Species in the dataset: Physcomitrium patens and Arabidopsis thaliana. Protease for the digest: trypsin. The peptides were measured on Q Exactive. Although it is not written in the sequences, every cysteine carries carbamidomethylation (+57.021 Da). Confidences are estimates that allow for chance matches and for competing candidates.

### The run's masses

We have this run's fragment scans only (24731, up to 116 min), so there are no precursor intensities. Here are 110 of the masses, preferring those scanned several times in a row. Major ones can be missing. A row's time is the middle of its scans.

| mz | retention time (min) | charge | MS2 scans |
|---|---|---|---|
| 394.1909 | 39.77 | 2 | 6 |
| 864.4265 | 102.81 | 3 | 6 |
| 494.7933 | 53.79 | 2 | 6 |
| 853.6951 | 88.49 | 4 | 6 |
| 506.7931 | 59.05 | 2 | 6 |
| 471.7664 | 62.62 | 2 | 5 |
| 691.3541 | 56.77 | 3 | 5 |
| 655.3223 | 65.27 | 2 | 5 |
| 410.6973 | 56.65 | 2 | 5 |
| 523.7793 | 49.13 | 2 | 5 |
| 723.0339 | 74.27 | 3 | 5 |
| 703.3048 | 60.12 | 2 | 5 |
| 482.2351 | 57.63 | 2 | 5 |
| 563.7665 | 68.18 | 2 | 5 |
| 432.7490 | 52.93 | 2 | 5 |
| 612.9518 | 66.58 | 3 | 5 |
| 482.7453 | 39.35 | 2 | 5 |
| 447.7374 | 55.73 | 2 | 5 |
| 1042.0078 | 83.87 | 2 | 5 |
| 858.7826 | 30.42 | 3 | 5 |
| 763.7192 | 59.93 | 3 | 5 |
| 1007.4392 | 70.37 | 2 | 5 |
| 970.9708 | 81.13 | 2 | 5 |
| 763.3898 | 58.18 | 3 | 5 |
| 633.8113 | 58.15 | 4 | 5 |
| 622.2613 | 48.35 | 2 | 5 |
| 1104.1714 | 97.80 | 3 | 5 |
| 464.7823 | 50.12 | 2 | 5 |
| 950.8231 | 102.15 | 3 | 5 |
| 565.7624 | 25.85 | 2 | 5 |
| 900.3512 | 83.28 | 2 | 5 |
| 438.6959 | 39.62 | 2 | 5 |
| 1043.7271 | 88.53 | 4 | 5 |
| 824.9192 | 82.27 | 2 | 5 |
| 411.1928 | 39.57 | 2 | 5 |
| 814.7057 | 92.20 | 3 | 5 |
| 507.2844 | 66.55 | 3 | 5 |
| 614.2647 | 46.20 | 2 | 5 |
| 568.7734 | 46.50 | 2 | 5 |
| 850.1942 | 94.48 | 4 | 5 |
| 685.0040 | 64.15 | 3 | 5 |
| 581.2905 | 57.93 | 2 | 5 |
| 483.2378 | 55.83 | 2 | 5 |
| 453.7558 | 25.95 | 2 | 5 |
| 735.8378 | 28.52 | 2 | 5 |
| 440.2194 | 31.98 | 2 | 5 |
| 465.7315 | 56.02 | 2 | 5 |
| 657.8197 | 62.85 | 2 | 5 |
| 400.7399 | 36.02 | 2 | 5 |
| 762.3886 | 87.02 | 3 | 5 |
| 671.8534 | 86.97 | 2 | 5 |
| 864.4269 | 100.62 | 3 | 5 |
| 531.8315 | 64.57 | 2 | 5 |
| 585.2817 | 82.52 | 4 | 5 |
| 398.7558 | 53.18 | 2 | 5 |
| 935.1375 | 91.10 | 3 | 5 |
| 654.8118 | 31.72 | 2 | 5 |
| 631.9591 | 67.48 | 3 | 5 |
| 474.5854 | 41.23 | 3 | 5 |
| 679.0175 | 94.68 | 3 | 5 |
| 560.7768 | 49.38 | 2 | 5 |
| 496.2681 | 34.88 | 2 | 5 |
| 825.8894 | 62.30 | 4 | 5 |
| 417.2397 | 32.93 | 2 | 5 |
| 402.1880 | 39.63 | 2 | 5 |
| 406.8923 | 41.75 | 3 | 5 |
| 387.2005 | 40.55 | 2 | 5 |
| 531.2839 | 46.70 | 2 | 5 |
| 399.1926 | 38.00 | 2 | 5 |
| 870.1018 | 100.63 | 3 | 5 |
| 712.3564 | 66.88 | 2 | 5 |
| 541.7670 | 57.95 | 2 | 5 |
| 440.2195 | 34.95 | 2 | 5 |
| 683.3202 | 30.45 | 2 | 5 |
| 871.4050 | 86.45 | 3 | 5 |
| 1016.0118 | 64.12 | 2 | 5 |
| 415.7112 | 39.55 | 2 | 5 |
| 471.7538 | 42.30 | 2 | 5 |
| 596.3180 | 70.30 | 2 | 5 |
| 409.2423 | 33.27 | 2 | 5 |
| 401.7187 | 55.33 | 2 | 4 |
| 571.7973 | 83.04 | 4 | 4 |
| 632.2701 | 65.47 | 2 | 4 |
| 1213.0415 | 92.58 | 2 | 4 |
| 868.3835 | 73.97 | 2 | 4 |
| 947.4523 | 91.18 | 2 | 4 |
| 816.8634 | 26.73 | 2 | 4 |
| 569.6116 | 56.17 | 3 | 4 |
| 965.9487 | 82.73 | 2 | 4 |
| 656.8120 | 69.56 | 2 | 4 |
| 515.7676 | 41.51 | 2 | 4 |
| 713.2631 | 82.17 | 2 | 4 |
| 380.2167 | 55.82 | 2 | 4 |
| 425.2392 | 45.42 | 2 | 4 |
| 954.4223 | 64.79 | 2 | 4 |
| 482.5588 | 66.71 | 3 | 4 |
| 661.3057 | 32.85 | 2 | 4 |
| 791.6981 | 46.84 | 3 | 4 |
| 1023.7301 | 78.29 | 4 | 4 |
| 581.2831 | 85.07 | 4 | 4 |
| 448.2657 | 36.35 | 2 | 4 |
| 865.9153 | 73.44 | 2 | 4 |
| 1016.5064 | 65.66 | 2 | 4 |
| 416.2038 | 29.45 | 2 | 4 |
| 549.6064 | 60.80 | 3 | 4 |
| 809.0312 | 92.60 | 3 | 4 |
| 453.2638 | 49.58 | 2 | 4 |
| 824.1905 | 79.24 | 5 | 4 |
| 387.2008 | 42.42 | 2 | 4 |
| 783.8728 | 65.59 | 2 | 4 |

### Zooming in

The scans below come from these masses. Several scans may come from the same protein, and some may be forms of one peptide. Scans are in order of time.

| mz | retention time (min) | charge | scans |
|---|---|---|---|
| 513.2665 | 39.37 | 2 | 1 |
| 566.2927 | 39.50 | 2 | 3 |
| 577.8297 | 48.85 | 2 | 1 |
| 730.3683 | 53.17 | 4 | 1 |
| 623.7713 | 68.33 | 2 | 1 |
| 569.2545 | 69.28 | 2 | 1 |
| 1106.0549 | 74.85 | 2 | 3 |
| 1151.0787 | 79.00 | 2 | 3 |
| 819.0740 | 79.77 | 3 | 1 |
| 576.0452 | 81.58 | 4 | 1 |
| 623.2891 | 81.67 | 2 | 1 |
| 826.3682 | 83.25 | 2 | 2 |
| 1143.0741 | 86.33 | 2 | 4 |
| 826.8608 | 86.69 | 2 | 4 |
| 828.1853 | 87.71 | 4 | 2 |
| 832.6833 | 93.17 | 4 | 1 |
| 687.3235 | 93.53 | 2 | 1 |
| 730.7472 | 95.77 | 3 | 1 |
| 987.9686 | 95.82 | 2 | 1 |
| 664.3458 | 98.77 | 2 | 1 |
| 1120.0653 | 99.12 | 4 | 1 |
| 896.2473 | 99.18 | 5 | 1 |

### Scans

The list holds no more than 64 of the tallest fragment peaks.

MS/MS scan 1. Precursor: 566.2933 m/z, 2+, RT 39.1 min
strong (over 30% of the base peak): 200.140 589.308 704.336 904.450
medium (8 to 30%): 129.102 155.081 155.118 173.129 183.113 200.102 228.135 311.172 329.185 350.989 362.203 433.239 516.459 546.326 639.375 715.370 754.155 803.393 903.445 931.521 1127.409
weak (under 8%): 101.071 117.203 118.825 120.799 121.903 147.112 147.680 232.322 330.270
Peak annotations:
589.308 → y5
704.336 → y6
904.450 → y8
228.135 → b2
329.185 → b3
311.172 → b3-H2O
200.140 → a2
200.102 → internal-QA
101.071 → imm(Q)
Leading candidate: NITVN[+0.9840]QAQSR - 80%; or none of these - 20%
Source protein: RRM domain-containing protein (LOC112284810, A0A2K1KA61), if the peptide is right

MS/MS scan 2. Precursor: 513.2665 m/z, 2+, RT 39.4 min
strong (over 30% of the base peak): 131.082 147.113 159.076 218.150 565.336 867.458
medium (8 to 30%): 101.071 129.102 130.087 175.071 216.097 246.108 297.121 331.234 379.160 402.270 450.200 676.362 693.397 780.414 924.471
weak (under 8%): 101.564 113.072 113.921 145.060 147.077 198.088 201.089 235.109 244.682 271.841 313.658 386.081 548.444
Peak annotations:
147.113 → y1
218.150 → y2
331.234 → y3
402.270 → y4
565.336 → y5
693.397 → y6
867.458 → y8
924.471 → y9
159.076 → b2
246.108 → b3
129.102 → y1-H2O
130.087 → y1-NH3
676.362 → y6-NH3
131.082 → a2
145.060 → internal-GS
147.077 → internal-SS-CO
175.071 → internal-SS
198.088 → internal-SQ-H2O
216.097 → internal-SQ
235.109 → internal-YA
379.160 → internal-SQY
450.200 → internal-SQYA
101.071 → imm(Q)
Leading candidate: TGSSQYAIAK - 99%
Source protein: H15 domain-containing protein (LOC112282747, A9SF83)

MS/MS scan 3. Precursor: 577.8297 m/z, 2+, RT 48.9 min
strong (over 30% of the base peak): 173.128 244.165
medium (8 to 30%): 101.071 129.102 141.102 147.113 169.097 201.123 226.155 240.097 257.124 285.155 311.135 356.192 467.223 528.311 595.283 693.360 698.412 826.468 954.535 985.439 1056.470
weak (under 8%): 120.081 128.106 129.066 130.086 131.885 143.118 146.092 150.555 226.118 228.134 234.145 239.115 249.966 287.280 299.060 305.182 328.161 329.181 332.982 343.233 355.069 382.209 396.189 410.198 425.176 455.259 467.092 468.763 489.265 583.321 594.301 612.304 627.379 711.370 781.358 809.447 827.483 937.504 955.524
Peak annotations:
147.113 → y1
244.165 → y2
343.233 → y3
528.311 → y5
627.379 → y6
698.412 → y7
826.468 → y8
954.535 → y9
201.123 → b2
329.181 → b3
129.102 → y1-H2O
130.086 → y1-NH3
226.155 → y2-H2O
809.447 → y8-NH3
937.504 → y9-NH3
173.128 → a2
228.134 → internal-VQ
257.124 → internal-QQ
285.155 → internal-AVN
328.161 → internal-QQA
356.192 → internal-VQQ
382.209 → internal-NAVP
101.071 → imm(Q)
Leading candidate: TVQQAVNAVPK - 99%
Source protein: Pectinesterase (pme1, A9TIA5)

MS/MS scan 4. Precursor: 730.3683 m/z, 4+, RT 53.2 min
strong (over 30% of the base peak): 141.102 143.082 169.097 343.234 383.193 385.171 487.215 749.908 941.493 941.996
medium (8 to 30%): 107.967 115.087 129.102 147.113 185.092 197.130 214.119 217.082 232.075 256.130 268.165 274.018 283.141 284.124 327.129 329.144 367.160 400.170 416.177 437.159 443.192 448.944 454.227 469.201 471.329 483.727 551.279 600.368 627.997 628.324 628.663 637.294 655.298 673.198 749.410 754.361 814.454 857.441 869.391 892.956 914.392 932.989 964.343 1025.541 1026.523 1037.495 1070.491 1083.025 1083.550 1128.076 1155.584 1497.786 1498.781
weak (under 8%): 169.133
Peak annotations:
147.113 → y1
343.234 → y3
471.329 → y4
600.368 → y5
814.454 → y7
1497.786 → y13
749.410 → y13++
857.441 → y15++
892.956 → y16++
941.493 → y17++
627.997 → y17+++
1025.541 → y19++
143.082 → b2
214.119 → b3
329.144 → b4
416.177 → b5
487.215 → b6
655.298 → b8
754.361 → b9
869.391 → b10
1037.495 → b12
129.102 → y1-H2O
932.989 → y17-NH3++
469.201 → b6-H2O
637.294 → b8-H2O
115.087 → a2
256.130 → internal-SAP
268.165 → internal-PAV
284.124 → internal-DPA
383.193 → internal-PAVD
385.171 → internal-PASE
551.279 → internal-PAVDPA
941.996 → y17++ isotope
1498.781 → y13 isotope
Leading candidate: AAADSAPAVDPAPASEPVEETKVDEKPVK - 99%
Source protein: H15 domain-containing protein (LOC112282747, A9SF83)

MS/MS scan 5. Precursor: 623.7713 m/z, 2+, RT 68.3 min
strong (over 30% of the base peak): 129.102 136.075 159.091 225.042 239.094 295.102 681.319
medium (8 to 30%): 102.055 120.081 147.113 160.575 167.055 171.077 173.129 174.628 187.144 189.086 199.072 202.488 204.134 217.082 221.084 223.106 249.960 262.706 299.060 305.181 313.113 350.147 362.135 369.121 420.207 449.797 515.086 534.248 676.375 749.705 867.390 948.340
Peak annotations:
147.113 → y1
204.134 → y2
305.181 → y3
420.207 → y4
534.248 → y5
681.319 → y6
867.390 → y7
217.082 → b2
129.102 → y1-H2O
199.072 → b2-H2O
362.135 → b3-H2O
102.055 → a1
189.086 → a2
350.147 → internal-YW
120.081 → imm(F)
136.075 → imm(Y)
159.091 → imm(W)
Leading candidate: ESYWFNDTGK - 99%
Source protein: Uncharacterized protein (LOC112273668, A0A2K1ITG5)

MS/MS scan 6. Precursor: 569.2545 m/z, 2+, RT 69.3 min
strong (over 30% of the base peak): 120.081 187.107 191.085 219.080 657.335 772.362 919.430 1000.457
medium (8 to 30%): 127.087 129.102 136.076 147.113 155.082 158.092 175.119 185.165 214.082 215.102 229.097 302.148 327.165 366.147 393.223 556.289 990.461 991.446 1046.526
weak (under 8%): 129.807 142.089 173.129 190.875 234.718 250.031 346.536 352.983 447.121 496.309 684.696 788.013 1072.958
Peak annotations:
175.119 → y1
393.223 → y3
556.289 → y4
657.335 → y5
772.362 → y6
919.430 → y7
990.461 → y8
219.080 → b2
366.147 → b3
158.092 → y1-NH3
155.082 → b2-CH4SO
302.148 → b3-CH4SO
191.085 → a2
120.081 → imm(F)
136.076 → imm(Y)
Leading candidate: M[+15.9949]AFDTYFAR - 99%
Source protein: MI domain-containing protein (LOC112294551, A0A2K1J4G9)

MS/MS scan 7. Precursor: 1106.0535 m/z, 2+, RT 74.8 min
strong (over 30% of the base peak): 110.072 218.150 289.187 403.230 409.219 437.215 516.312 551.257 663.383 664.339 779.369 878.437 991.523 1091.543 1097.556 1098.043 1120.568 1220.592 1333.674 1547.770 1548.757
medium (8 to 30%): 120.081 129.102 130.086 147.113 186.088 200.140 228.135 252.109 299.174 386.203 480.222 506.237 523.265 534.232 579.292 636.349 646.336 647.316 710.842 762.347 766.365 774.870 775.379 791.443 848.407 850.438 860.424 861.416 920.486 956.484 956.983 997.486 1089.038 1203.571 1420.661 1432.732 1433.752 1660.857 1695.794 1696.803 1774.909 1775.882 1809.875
Peak annotations:
147.113 → y1
218.150 → y2
289.187 → y3
403.230 → y4
516.312 → y5
663.383 → y6
791.443 → y7
920.486 → y8
1091.543 → y10
1220.592 → y11
1333.674 → y12
1432.732 → y13
1547.770 → y14
1660.857 → y15
1774.909 → y16
956.484 → y17++
437.215 → b4
551.257 → b5
664.339 → b6
779.369 → b7
878.437 → b8
991.523 → b9
1120.568 → b10
1420.661 → b13
710.842 → b13++
774.870 → b14++
1695.794 → b15
848.407 → b15++
997.486 → b18++
129.102 → y1-H2O
130.086 → y1-NH3
200.140 → y2-H2O
386.203 → y4-NH3
1203.571 → y11-NH3
534.232 → b5-NH3
646.336 → b6-H2O
647.316 → b6-NH3
762.347 → b7-NH3
860.424 → b8-H2O
861.416 → b8-NH3
409.219 → a4
523.265 → a5
636.349 → a6
850.438 → a8
186.088 → internal-NA
228.135 → internal-NI
252.109 → internal-HN
299.174 → internal-INA
480.222 → internal-HNID
110.072 → imm(H)
120.081 → imm(F)
956.983 → y17++ isotope
1696.803 → b15 isotope
Leading candidate: LGEHNIDVLEGNEQFINAAK - 99%
Source protein: Trypsin (P00761, Sus scrofa), a common contaminant

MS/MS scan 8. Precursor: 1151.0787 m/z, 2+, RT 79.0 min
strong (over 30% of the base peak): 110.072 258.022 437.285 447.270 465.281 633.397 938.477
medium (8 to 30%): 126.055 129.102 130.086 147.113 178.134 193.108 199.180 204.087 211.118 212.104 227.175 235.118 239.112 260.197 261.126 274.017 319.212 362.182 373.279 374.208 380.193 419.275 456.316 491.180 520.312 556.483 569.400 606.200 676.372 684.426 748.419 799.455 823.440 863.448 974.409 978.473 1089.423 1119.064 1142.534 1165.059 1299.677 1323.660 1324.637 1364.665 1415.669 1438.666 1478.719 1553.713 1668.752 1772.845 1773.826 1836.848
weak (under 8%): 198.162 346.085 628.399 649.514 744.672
Peak annotations:
147.113 → y1
260.197 → y2
373.279 → y3
520.312 → y4
633.397 → y5
748.419 → y6
863.448 → y7
978.473 → y8
1478.719 → y13
1836.848 → y16
227.175 → b2
465.281 → b4
676.372 → b6
823.440 → b7
938.477 → b8
1323.660 → b12
1438.666 → b13
1553.713 → b14
1668.752 → b15
129.102 → y1-H2O
130.086 → y1-NH3
456.316 → y4-CH4SO
569.400 → y5-CH4SO
684.426 → y6-CH4SO
799.455 → y7-CH4SO
1299.677 → y12-CH4SO
447.270 → b4-H2O
199.180 → a2
437.285 → a4
1119.064 → parent-CH4SO++
1142.534 → parent-NH3++
211.118 → internal-TH-CO
212.104 → internal-PN
235.118 → internal-HP
239.112 → internal-TH
261.126 → internal-IM[+15.9949]
346.085 → internal-DN[+0.9840]D
374.208 → internal-IM[+15.9949]L
491.180 → internal-N[+0.9840]DIM[+15.9949]
110.072 → imm(H)
Leading candidate: IITHPNFN[+0.9840]GNTLDN[+0.9840]DIM[+15.9949]LIK - 75%; or IITHPNFNGN[+0.9840]TLDN[+0.9840]DIM[+15.9949]LIK - 20%
Source protein: Trypsin (P00761, Sus scrofa), a common contaminant

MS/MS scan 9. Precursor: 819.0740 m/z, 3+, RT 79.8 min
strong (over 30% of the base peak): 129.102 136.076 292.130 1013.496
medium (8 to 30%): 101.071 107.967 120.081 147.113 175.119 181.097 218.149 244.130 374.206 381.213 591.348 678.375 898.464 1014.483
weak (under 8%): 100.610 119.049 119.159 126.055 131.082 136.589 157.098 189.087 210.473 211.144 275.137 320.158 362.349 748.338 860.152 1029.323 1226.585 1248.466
Peak annotations:
147.113 → y1
218.149 → y2
381.213 → y3
591.348 → y5
678.375 → y6
898.464 → y8
1013.496 → y9
1226.585 → y11
157.098 → b2
320.158 → b3
129.102 → a2
211.144 → internal-PI
244.130 → internal-DK
292.130 → internal-YQ
374.206 → internal-PIY
101.071 → imm(Q)
120.081 → imm(F)
136.076 → imm(Y)
Leading candidate: GVYQFVDKYGANVDGYSPIYAK picked at isotope +1 - 90%
Source protein: Photosystem II 10 kDa polypeptide, chloroplastic (LOC112278450, A9S7M9)

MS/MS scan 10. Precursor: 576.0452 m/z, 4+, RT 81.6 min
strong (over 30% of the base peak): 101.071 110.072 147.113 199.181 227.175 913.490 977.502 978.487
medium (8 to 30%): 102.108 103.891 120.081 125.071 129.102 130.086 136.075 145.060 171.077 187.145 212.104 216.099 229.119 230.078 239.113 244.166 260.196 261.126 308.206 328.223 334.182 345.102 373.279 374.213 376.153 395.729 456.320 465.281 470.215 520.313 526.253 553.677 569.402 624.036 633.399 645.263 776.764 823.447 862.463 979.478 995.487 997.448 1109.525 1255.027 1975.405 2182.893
Peak annotations:
147.113 → y1
260.196 → y2
373.279 → y3
187.145 → y3++
520.313 → y4
633.399 → y5
862.463 → y7
977.502 → y8
227.175 → b2
328.223 → b3
465.281 → b4
823.447 → b7
995.487 → b9
1109.525 → b10
129.102 → y1-H2O
130.086 → y1-NH3
456.320 → y4-CH4SO
569.402 → y5-CH4SO
978.487 → b9-NH3
199.181 → a2
212.104 → internal-PN
216.099 → internal-NT
229.119 → internal-LD
230.078 → internal-DN
239.113 → internal-TH
261.126 → internal-IM[+15.9949]
345.102 → internal-DND
374.213 → internal-IM[+15.9949]L
376.153 → internal-DIM[+15.9949]
645.263 → internal-PNFN[+0.9840]GN
110.072 → imm(H)
120.081 → imm(F)
Leading candidate: IITHPNFN[+0.9840]GNTLDNDIM[+15.9949]LIK picked at isotope +1 - 80%; or IITHPNFNGN[+0.9840]TLDNDIM[+15.9949]LIK picked at isotope +1 - 5%
Source protein: Trypsin (P00761, Sus scrofa), a common contaminant

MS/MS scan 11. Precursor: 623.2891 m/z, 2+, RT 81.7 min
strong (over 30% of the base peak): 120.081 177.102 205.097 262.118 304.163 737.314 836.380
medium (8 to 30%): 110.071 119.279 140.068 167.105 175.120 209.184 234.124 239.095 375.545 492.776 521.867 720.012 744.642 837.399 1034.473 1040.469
Peak annotations:
175.120 → y1
304.163 → y2
737.314 → y6
836.380 → y7
1040.469 → y9
205.097 → b2
262.118 → b3
177.102 → a2
234.124 → a3
120.081 → imm(F)
Leading candidate: GFGFVNFGDER picked at isotope +1 - 99%
Source protein: Glycine-rich RNA-binding protein (LOC112294515, A0A2K1J2M9)

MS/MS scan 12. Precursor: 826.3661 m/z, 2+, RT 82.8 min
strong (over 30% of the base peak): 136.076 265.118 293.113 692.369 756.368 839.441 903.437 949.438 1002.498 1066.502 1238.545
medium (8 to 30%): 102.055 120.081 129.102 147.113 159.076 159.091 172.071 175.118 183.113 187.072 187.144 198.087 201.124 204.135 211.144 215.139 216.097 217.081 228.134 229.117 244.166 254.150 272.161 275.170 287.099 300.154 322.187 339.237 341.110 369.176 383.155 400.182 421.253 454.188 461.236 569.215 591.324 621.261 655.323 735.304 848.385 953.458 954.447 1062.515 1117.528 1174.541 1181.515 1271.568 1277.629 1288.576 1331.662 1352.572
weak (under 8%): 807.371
Peak annotations:
175.118 → y1
322.187 → y2
421.253 → y3
655.323 → y5
756.368 → y6
903.437 → y7
1066.502 → y8
1181.515 → y9
1238.545 → y10
1352.572 → y11
187.072 → b2
300.154 → b3
591.324 → y5-CH4SO
692.369 → y6-CH4SO
839.441 → y7-CH4SO
1002.498 → y8-CH4SO
1117.528 → y9-CH4SO
1174.541 → y10-CH4SO
454.188 → b5-NH3
569.215 → b6-NH3
159.076 → a2
272.161 → a3
287.099 → internal-NGD
400.182 → internal-DLNG
120.081 → imm(F)
136.076 → imm(Y)
Leading candidate: ADLNGDYFTSM[+15.9949]VFR - 90%
Source protein: Germin-like protein (PpGLP5, Q5KSC2)

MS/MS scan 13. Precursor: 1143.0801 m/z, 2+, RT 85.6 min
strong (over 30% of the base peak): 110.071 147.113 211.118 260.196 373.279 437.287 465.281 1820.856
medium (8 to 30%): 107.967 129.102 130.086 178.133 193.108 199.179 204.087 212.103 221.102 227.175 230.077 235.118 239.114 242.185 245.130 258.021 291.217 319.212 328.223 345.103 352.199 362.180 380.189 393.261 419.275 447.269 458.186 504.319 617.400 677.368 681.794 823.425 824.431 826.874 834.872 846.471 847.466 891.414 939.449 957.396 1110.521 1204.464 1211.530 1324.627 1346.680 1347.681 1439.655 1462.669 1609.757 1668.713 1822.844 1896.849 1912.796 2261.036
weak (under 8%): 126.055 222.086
Peak annotations:
147.113 → y1
260.196 → y2
373.279 → y3
504.319 → y4
617.400 → y5
846.471 → y7
1346.680 → y12
1820.856 → y16
227.175 → b2
328.223 → b3
465.281 → b4
677.368 → b6
824.431 → b7
939.449 → b8
1110.521 → b10
1324.627 → b12
1439.655 → b13
834.872 → b15++
891.414 → b16++
129.102 → y1-H2O
130.086 → y1-NH3
242.185 → y2-H2O
447.269 → b4-H2O
199.179 → a2
437.287 → a4
211.118 → internal-TH-CO
221.102 → internal-TH-H2O
230.077 → internal-DN
235.118 → internal-HP
239.114 → internal-TH
245.130 → internal-IM
345.103 → internal-DND
352.199 → internal-ITH
458.186 → internal-LDND
110.071 → imm(H)
1347.681 → y12 isotope
Leading candidate: IITHPN[+0.9840]FN[+0.9840]GNTLDNDIMLIK - 90%
Source protein: Trypsin (P00761, Sus scrofa), a common contaminant

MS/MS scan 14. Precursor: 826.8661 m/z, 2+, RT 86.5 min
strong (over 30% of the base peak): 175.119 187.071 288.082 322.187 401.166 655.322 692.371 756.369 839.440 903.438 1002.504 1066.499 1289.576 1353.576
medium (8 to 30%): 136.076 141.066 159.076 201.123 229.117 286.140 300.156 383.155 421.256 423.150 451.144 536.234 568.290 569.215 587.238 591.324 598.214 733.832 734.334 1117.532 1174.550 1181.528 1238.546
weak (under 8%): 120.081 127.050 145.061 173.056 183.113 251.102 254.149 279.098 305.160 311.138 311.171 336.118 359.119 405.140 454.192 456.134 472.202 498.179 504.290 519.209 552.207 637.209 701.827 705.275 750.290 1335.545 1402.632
Compared with scan 12, the neutral mass is about 1.00 Da heavier. Shared peaks include that scan's y2, y3, y5, y6, y7, y8, y9 and y10. Shifted by that mass: that scan's y11 to 1353.576.
Peak annotations:
175.119 → y1
322.187 → y2
421.256 → y3
568.290 → y4
655.322 → y5
756.369 → y6
903.438 → y7
1066.499 → y8
1181.528 → y9
1238.546 → y10
1353.576 → y11
733.832 → y12++
187.071 → b2
300.156 → b3
472.202 → b5
750.290 → b7
305.160 → y2-NH3
504.290 → y4-CH4SO
591.324 → y5-CH4SO
692.371 → y6-CH4SO
839.440 → y7-CH4SO
1002.504 → y8-CH4SO
1117.532 → y9-CH4SO
1174.550 → y10-CH4SO
1289.576 → y11-CH4SO
454.192 → b5-H2O
569.215 → b6-H2O
159.076 → a2
145.061 → internal-N[+0.9840]G-CO
173.056 → internal-N[+0.9840]G
201.123 → internal-DL-CO
229.117 → internal-DL
251.102 → internal-DY-CO
279.098 → internal-DY
286.140 → internal-LN[+0.9840]G
288.082 → internal-N[+0.9840]GD
311.138 → internal-YF
336.118 → internal-GDY
401.166 → internal-DLN[+0.9840]G
451.144 → internal-N[+0.9840]GDY
120.081 → imm(F)
136.076 → imm(Y)
734.334 → y12++ isotope
Leading candidate: ADLN[+0.9840]GDYFTSM[+15.9949]VFR - 99%
Source protein: Germin-like protein (PpGLP5, Q5KSC2)

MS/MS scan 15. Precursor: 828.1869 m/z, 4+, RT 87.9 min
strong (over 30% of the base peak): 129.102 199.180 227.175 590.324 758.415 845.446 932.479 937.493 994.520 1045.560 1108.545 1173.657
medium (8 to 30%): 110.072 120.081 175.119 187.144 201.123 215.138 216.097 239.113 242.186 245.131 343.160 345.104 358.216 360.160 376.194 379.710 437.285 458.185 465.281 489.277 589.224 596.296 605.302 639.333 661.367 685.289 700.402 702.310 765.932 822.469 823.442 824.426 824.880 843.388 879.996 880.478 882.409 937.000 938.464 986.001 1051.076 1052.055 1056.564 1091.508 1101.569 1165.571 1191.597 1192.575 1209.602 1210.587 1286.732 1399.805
Peak annotations:
175.119 → y1
376.194 → y3
489.277 → y4
590.324 → y5
661.367 → y6
758.415 → y7
379.710 → y7++
845.446 → y8
932.479 → y9
1045.560 → y10
1173.657 → y11
1286.732 → y12
1399.805 → y13
765.932 → y14++
822.469 → y15++
879.996 → y16++
937.000 → y17++
1051.076 → y19++
227.175 → b2
465.281 → b4
823.442 → b7
937.493 → b8
994.520 → b9
1108.545 → b10
1209.602 → b11
605.302 → b11++
986.001 → y18-NH3++
1191.597 → b11-H2O
1192.575 → b11-NH3
596.296 → b11-H2O++
824.880 → b15-H2O++
199.180 → a2
437.285 → a4
187.144 → internal-IT-CO
201.123 → internal-LS
215.138 → internal-IT
216.097 → internal-NT
239.113 → internal-TH
242.186 → internal-IK
245.131 → internal-IM
343.160 → internal-LDN
345.104 → internal-DND
358.216 → internal-IML
360.160 → internal-DIM
458.185 → internal-LDND
110.072 → imm(H)
120.081 → imm(F)
Leading candidate: IITHPNFNGNTLDNDIMLIKLSSPATLNSR - 99%
Source protein: Trypsin (P00761, Sus scrofa), a common contaminant

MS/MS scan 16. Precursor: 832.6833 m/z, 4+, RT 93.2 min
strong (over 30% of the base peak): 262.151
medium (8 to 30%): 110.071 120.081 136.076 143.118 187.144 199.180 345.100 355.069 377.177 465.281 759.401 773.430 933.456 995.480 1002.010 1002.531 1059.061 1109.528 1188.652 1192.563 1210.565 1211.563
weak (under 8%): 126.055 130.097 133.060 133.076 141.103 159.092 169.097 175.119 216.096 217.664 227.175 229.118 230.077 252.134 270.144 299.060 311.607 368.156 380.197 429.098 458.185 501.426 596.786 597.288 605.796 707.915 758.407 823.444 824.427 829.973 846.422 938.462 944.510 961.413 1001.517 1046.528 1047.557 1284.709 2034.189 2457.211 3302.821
Relative to scan 15, the neutral mass is about 17.99 Da heavier. Shared peaks include that scan's b2, b4, b7 and y1.
Peak annotations:
175.119 → y1
262.151 → y2
377.177 → y3
759.401 → y7
380.197 → y7++
846.422 → y8
933.456 → y9
1046.528 → y10
227.175 → b2
465.281 → b4
823.444 → b7
938.462 → b8
995.480 → b9
1109.528 → b10
1210.565 → b11
605.796 → b11++
1192.563 → b11-H2O
596.786 → b11-H2O++
597.288 → b11-NH3++
199.180 → a2
141.103 → internal-PA-CO
169.097 → internal-PA
216.096 → internal-NT
229.118 → internal-LD
230.077 → internal-DN
252.134 → internal-PAT-H2O
270.144 → internal-PAT
345.100 → internal-DND
458.185 → internal-LDND
110.071 → imm(H)
120.081 → imm(F)
1211.563 → b11 isotope
Leading candidate: IITHPNFN[+0.9840]GNTLDNDIM[+15.9949]LIKLSSPATLN[+0.9840]SR - 70%; or IITHPN[+0.9840]FNGNTLDNDIM[+15.9949]LIKLSSPATLN[+0.9840]SR - 15%
Source protein: Trypsin (P00761, Sus scrofa), a common contaminant

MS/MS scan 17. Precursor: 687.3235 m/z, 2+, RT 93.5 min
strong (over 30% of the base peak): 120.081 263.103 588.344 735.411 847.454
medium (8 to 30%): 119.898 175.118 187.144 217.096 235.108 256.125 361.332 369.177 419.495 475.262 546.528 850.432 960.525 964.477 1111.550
Peak annotations:
175.118 → y1
475.262 → y4
588.344 → y5
735.411 → y6
850.432 → y7
964.477 → y8
1111.550 → y9
263.103 → b2
235.108 → a2
120.081 → imm(F)
Leading candidate: FDFNDFLAQTR - 90%
Source protein: signal-recognition-particle GTPase (LOC112286118, A9RGM4)

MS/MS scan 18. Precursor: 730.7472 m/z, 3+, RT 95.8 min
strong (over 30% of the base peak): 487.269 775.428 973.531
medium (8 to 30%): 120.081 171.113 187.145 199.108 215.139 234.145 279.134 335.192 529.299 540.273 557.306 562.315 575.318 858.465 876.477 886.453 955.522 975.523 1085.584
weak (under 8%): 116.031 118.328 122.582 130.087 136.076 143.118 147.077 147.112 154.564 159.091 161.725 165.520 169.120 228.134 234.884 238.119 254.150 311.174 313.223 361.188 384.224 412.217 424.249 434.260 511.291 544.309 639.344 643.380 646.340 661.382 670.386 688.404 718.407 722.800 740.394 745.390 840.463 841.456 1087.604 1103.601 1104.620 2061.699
Peak annotations:
147.112 → y1
234.145 → y2
335.192 → y3
434.260 → y4
562.315 → y5
661.382 → y6
718.407 → y7
973.531 → y10
487.269 → y10++
215.139 → b2
575.318 → b6
688.404 → b7
775.428 → b8
876.477 → b9
1103.601 → b12
130.087 → y1-NH3
544.309 → y5-H2O
643.380 → y6-H2O
955.522 → y10-H2O
254.150 → b3-H2O
557.306 → b6-H2O
670.386 → b7-H2O
858.465 → b9-H2O
1085.584 → b12-H2O
187.145 → a2
143.118 → internal-IG-CO
171.113 → internal-IG
199.108 → internal-PT
228.134 → internal-VQ
361.188 → internal-GFGV
384.224 → internal-GVQV
412.217 → internal-PTGGV
540.273 → internal-PTGGVQ
120.081 → imm(F)
Leading candidate: ITGFGVLSTIGGLPTGGVQVTSK picked at isotope +1 - 99%
Source protein: Dirigent protein (LOC112283835, A0A2K1KEM1)

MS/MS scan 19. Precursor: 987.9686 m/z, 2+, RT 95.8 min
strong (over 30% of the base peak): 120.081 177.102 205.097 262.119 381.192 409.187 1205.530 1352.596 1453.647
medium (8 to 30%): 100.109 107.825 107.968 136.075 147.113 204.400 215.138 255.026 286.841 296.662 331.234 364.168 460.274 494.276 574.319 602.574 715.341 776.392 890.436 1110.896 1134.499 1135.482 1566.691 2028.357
Peak annotations:
147.113 → y1
331.234 → y3
460.274 → y4
574.319 → y5
776.392 → y7
890.436 → y8
1134.499 → y10
1205.530 → y11
1352.596 → y12
1453.647 → y13
205.097 → b2
262.119 → b3
409.187 → b4
177.102 → a2
381.192 → a4
215.138 → internal-IT
120.081 → imm(F)
Leading candidate: GFGFITFADENAMNEAIK - 99%
Source protein: RRM domain-containing protein (LOC112284810, A0A2K1KA61)

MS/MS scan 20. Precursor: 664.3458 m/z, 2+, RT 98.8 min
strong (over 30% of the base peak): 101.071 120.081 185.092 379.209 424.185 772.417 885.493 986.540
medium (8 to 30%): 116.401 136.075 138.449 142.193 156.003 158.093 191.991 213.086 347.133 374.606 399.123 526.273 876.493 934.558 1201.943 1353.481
Peak annotations:
379.209 → y3
526.273 → y4
772.417 → y6
885.493 → y7
986.540 → y8
213.086 → b2
158.093 → y1-NH3
424.185 → b4-H2O
185.092 → a2
101.071 → imm(Q)
120.081 → imm(F)
Leading candidate: DPQTIFVFGFR picked at isotope +1 - 99%
Source protein: 40S ribosomal protein S24 (LOC112289851, A0A7I4AHF9)

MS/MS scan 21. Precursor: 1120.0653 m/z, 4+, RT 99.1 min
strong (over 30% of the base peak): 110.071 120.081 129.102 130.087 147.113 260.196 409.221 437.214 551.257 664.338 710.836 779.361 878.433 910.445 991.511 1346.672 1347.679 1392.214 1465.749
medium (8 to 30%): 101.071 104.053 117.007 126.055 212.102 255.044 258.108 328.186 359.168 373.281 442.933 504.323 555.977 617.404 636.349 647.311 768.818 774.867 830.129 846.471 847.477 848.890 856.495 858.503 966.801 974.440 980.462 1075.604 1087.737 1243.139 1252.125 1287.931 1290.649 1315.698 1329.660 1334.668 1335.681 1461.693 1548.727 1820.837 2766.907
Peak annotations:
147.113 → y1
260.196 → y2
373.281 → y3
504.323 → y4
617.404 → y5
846.471 → y7
1290.649 → y11
1347.679 → y12
910.445 → y16++
437.214 → b4
551.257 → b5
664.338 → b6
779.361 → b7
878.433 → b8
991.511 → b9
710.836 → b13++
1548.727 → b14
774.867 → b14++
129.102 → y1-H2O
130.087 → y1-NH3
1329.660 → y12-H2O
647.311 → b6-NH3
409.221 → a4
636.349 → a6
212.102 → internal-PN
258.108 → internal-EQ
328.186 → internal-IDV
359.168 → internal-PNF
101.071 → imm(Q)
104.053 → imm(M)
110.071 → imm(H)
120.081 → imm(F)
847.477 → y7 isotope
Leading candidate: LGEHNIDVLEGNEQFINAAKIITHPNFNGN[+0.9840]TLDNDIMLIK picked at isotope +1 - 60%; or LGEHNIDVLEGNEQFIN[+0.9840]AAKIITHPNFNGN[+0.9840]TLDNDIMLIK - 10%; or LGEHNIDVLEGNEQFIN[+0.9840]AAKIITHPNFN[+0.9840]GNTLDNDIMLIK - 5%; or LGEHNIDVLEGNEQFINAAKIITHPNFN[+0.9840]GN[+0.9840]TLDNDIMLIK - 5%; or none of these - 20%
Source protein: Trypsin (P00761, Sus scrofa), a common contaminant, if the peptide is right

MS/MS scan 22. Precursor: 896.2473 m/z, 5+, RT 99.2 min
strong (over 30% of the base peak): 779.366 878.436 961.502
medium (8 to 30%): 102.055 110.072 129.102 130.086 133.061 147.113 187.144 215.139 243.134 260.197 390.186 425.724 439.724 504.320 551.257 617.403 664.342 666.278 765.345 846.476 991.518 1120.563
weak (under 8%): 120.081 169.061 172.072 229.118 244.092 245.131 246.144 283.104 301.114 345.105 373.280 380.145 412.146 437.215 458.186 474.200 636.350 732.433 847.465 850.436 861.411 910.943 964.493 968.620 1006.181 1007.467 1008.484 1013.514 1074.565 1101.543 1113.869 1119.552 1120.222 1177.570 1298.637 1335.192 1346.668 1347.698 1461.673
Relative to scan 13, the neutral mass is about 2192.05 Da heavier. The peaks in common include scan 13's y1, y2, y3, y4, y5 and y7.
Peak annotations:
147.113 → y1
260.197 → y2
373.280 → y3
187.144 → y3++
504.320 → y4
617.403 → y5
732.433 → y6
846.476 → y7
961.502 → y8
1347.698 → y12
910.943 → y16++
1335.192 → y24++
437.215 → b4
551.257 → b5
664.342 → b6
779.366 → b7
390.186 → b7++
878.436 → b8
439.724 → b8++
991.518 → b9
1120.563 → b10
1101.543 → b30+++
129.102 → y1-H2O
130.086 → y1-NH3
861.411 → b8-NH3
636.350 → a6
850.436 → a8
172.072 → internal-GN
215.139 → internal-IT
229.118 → internal-ID
243.134 → internal-LE
244.092 → internal-NE
245.131 → internal-IM
283.104 → internal-EGN-H2O
301.114 → internal-EGN
345.105 → internal-DND
458.186 → internal-LDND
474.200 → internal-PNFN[+0.9840]
102.055 → imm(E)
110.072 → imm(H)
120.081 → imm(F)
Leading candidate: LGEHNIDVLEGNEQFINAAKIITHPNFN[+0.9840]GN[+0.9840]TLDNDIMLIK - 55%; or LGEHNIDVLEGNEQFINAAKIITHPN[+0.9840]FN[+0.9840]GNTLDNDIMLIK - 20%; or LGEHNIDVLEGNEQFINAAKIITHPN[+0.9840]FNGN[+0.9840]TLDNDIMLIK - 15%
Source protein: Trypsin (P00761, Sus scrofa), a common contaminant

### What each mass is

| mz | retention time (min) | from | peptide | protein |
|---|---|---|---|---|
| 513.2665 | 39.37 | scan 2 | TGSSQYAIAK | H15 domain-containing protein (A9SF83) |
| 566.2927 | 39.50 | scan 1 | NITVN[+0.9840]QAQSR (uncertain) | RRM domain-containing protein (A0A2K1KA61), if the peptide is right |
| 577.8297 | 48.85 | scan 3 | TVQQAVNAVPK | pme1 |
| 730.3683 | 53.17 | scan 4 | AAADSAPAVDPAPASEPVEETKVDEKPVK | H15 domain-containing protein (A9SF83) |
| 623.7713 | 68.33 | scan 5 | ESYWFNDTGK | Uncharacterized protein (A0A2K1ITG5) |
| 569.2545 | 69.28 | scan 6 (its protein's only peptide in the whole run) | M[+15.9949]AFDTYFAR | MI domain-containing protein (A0A2K1J4G9) (rests on one peptide) |
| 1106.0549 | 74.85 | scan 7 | LGEHNIDVLEGNEQFINAAK | Trypsin (P00761) of Sus scrofa, a contaminant |
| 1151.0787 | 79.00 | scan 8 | IITHPNFN[+0.9840]GNTLDN[+0.9840]DIM[+15.9949]LIK (site uncertain) | Trypsin (P00761) of Sus scrofa, a contaminant |
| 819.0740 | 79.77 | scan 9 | GVYQFVDKYGANVDGYSPIYAK picked at isotope +1 | Photosystem II 10 kDa polypeptide, chloroplastic (A9S7M9) |
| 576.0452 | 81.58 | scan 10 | IITHPNFN[+0.9840]GNTLDNDIM[+15.9949]LIK picked at isotope +1 (uncertain) | Trypsin (P00761) of Sus scrofa, a contaminant |
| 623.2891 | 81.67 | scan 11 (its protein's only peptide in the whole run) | GFGFVNFGDER picked at isotope +1 | Glycine-rich RNA-binding protein (A0A2K1J2M9) (rests on one peptide) |
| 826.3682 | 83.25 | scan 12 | ADLNGDYFTSM[+15.9949]VFR | PpGLP5 |
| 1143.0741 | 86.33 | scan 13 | IITHPN[+0.9840]FN[+0.9840]GNTLDNDIMLIK | Trypsin (P00761) of Sus scrofa, a contaminant |
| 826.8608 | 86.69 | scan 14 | ADLN[+0.9840]GDYFTSM[+15.9949]VFR | PpGLP5 |
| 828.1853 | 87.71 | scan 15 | IITHPNFNGNTLDNDIMLIKLSSPATLNSR | Trypsin (P00761) of Sus scrofa, a contaminant |
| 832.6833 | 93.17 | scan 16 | IITHPNFN[+0.9840]GNTLDNDIM[+15.9949]LIKLSSPATLN[+0.9840]SR (site uncertain) | Trypsin (P00761) of Sus scrofa, a contaminant |
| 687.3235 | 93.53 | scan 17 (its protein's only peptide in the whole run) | FDFNDFLAQTR | signal-recognition-particle GTPase (A9RGM4) (rests on one peptide) |
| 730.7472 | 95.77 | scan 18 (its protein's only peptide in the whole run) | ITGFGVLSTIGGLPTGGVQVTSK picked at isotope +1 | Dirigent protein (A0A2K1KEM1) (rests on one peptide) |
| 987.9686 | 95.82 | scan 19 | GFGFITFADENAMNEAIK | RRM domain-containing protein (A0A2K1KA61) |
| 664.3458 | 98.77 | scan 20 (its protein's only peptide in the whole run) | DPQTIFVFGFR picked at isotope +1 | 40S ribosomal protein S24 (A0A7I4AHF9) (rests on one peptide) |
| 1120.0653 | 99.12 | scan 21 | LGEHNIDVLEGNEQFINAAKIITHPNFNGN[+0.9840]TLDNDIMLIK picked at isotope +1 (uncertain) | Trypsin (P00761) of Sus scrofa, a contaminant, if the peptide is right |
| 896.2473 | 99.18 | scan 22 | LGEHNIDVLEGNEQFINAAKIITHPNFN[+0.9840]GN[+0.9840]TLDNDIMLIK (site uncertain) | Trypsin (P00761) of Sus scrofa, a contaminant |

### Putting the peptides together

- Scans 2 and 4: 2 peptides of H15 domain-containing protein (LOC112282747, A9SF83). These scans cover residues 2-30 and 78-87 of its 292 residues.
- Scans 7, 8, 10, 13, 15, 16 and 22: 4 peptides of Trypsin (P00761, Sus scrofa), a common contaminant. These scans cover residues 58-107 of its 231 residues. Scan 21 may belong here too.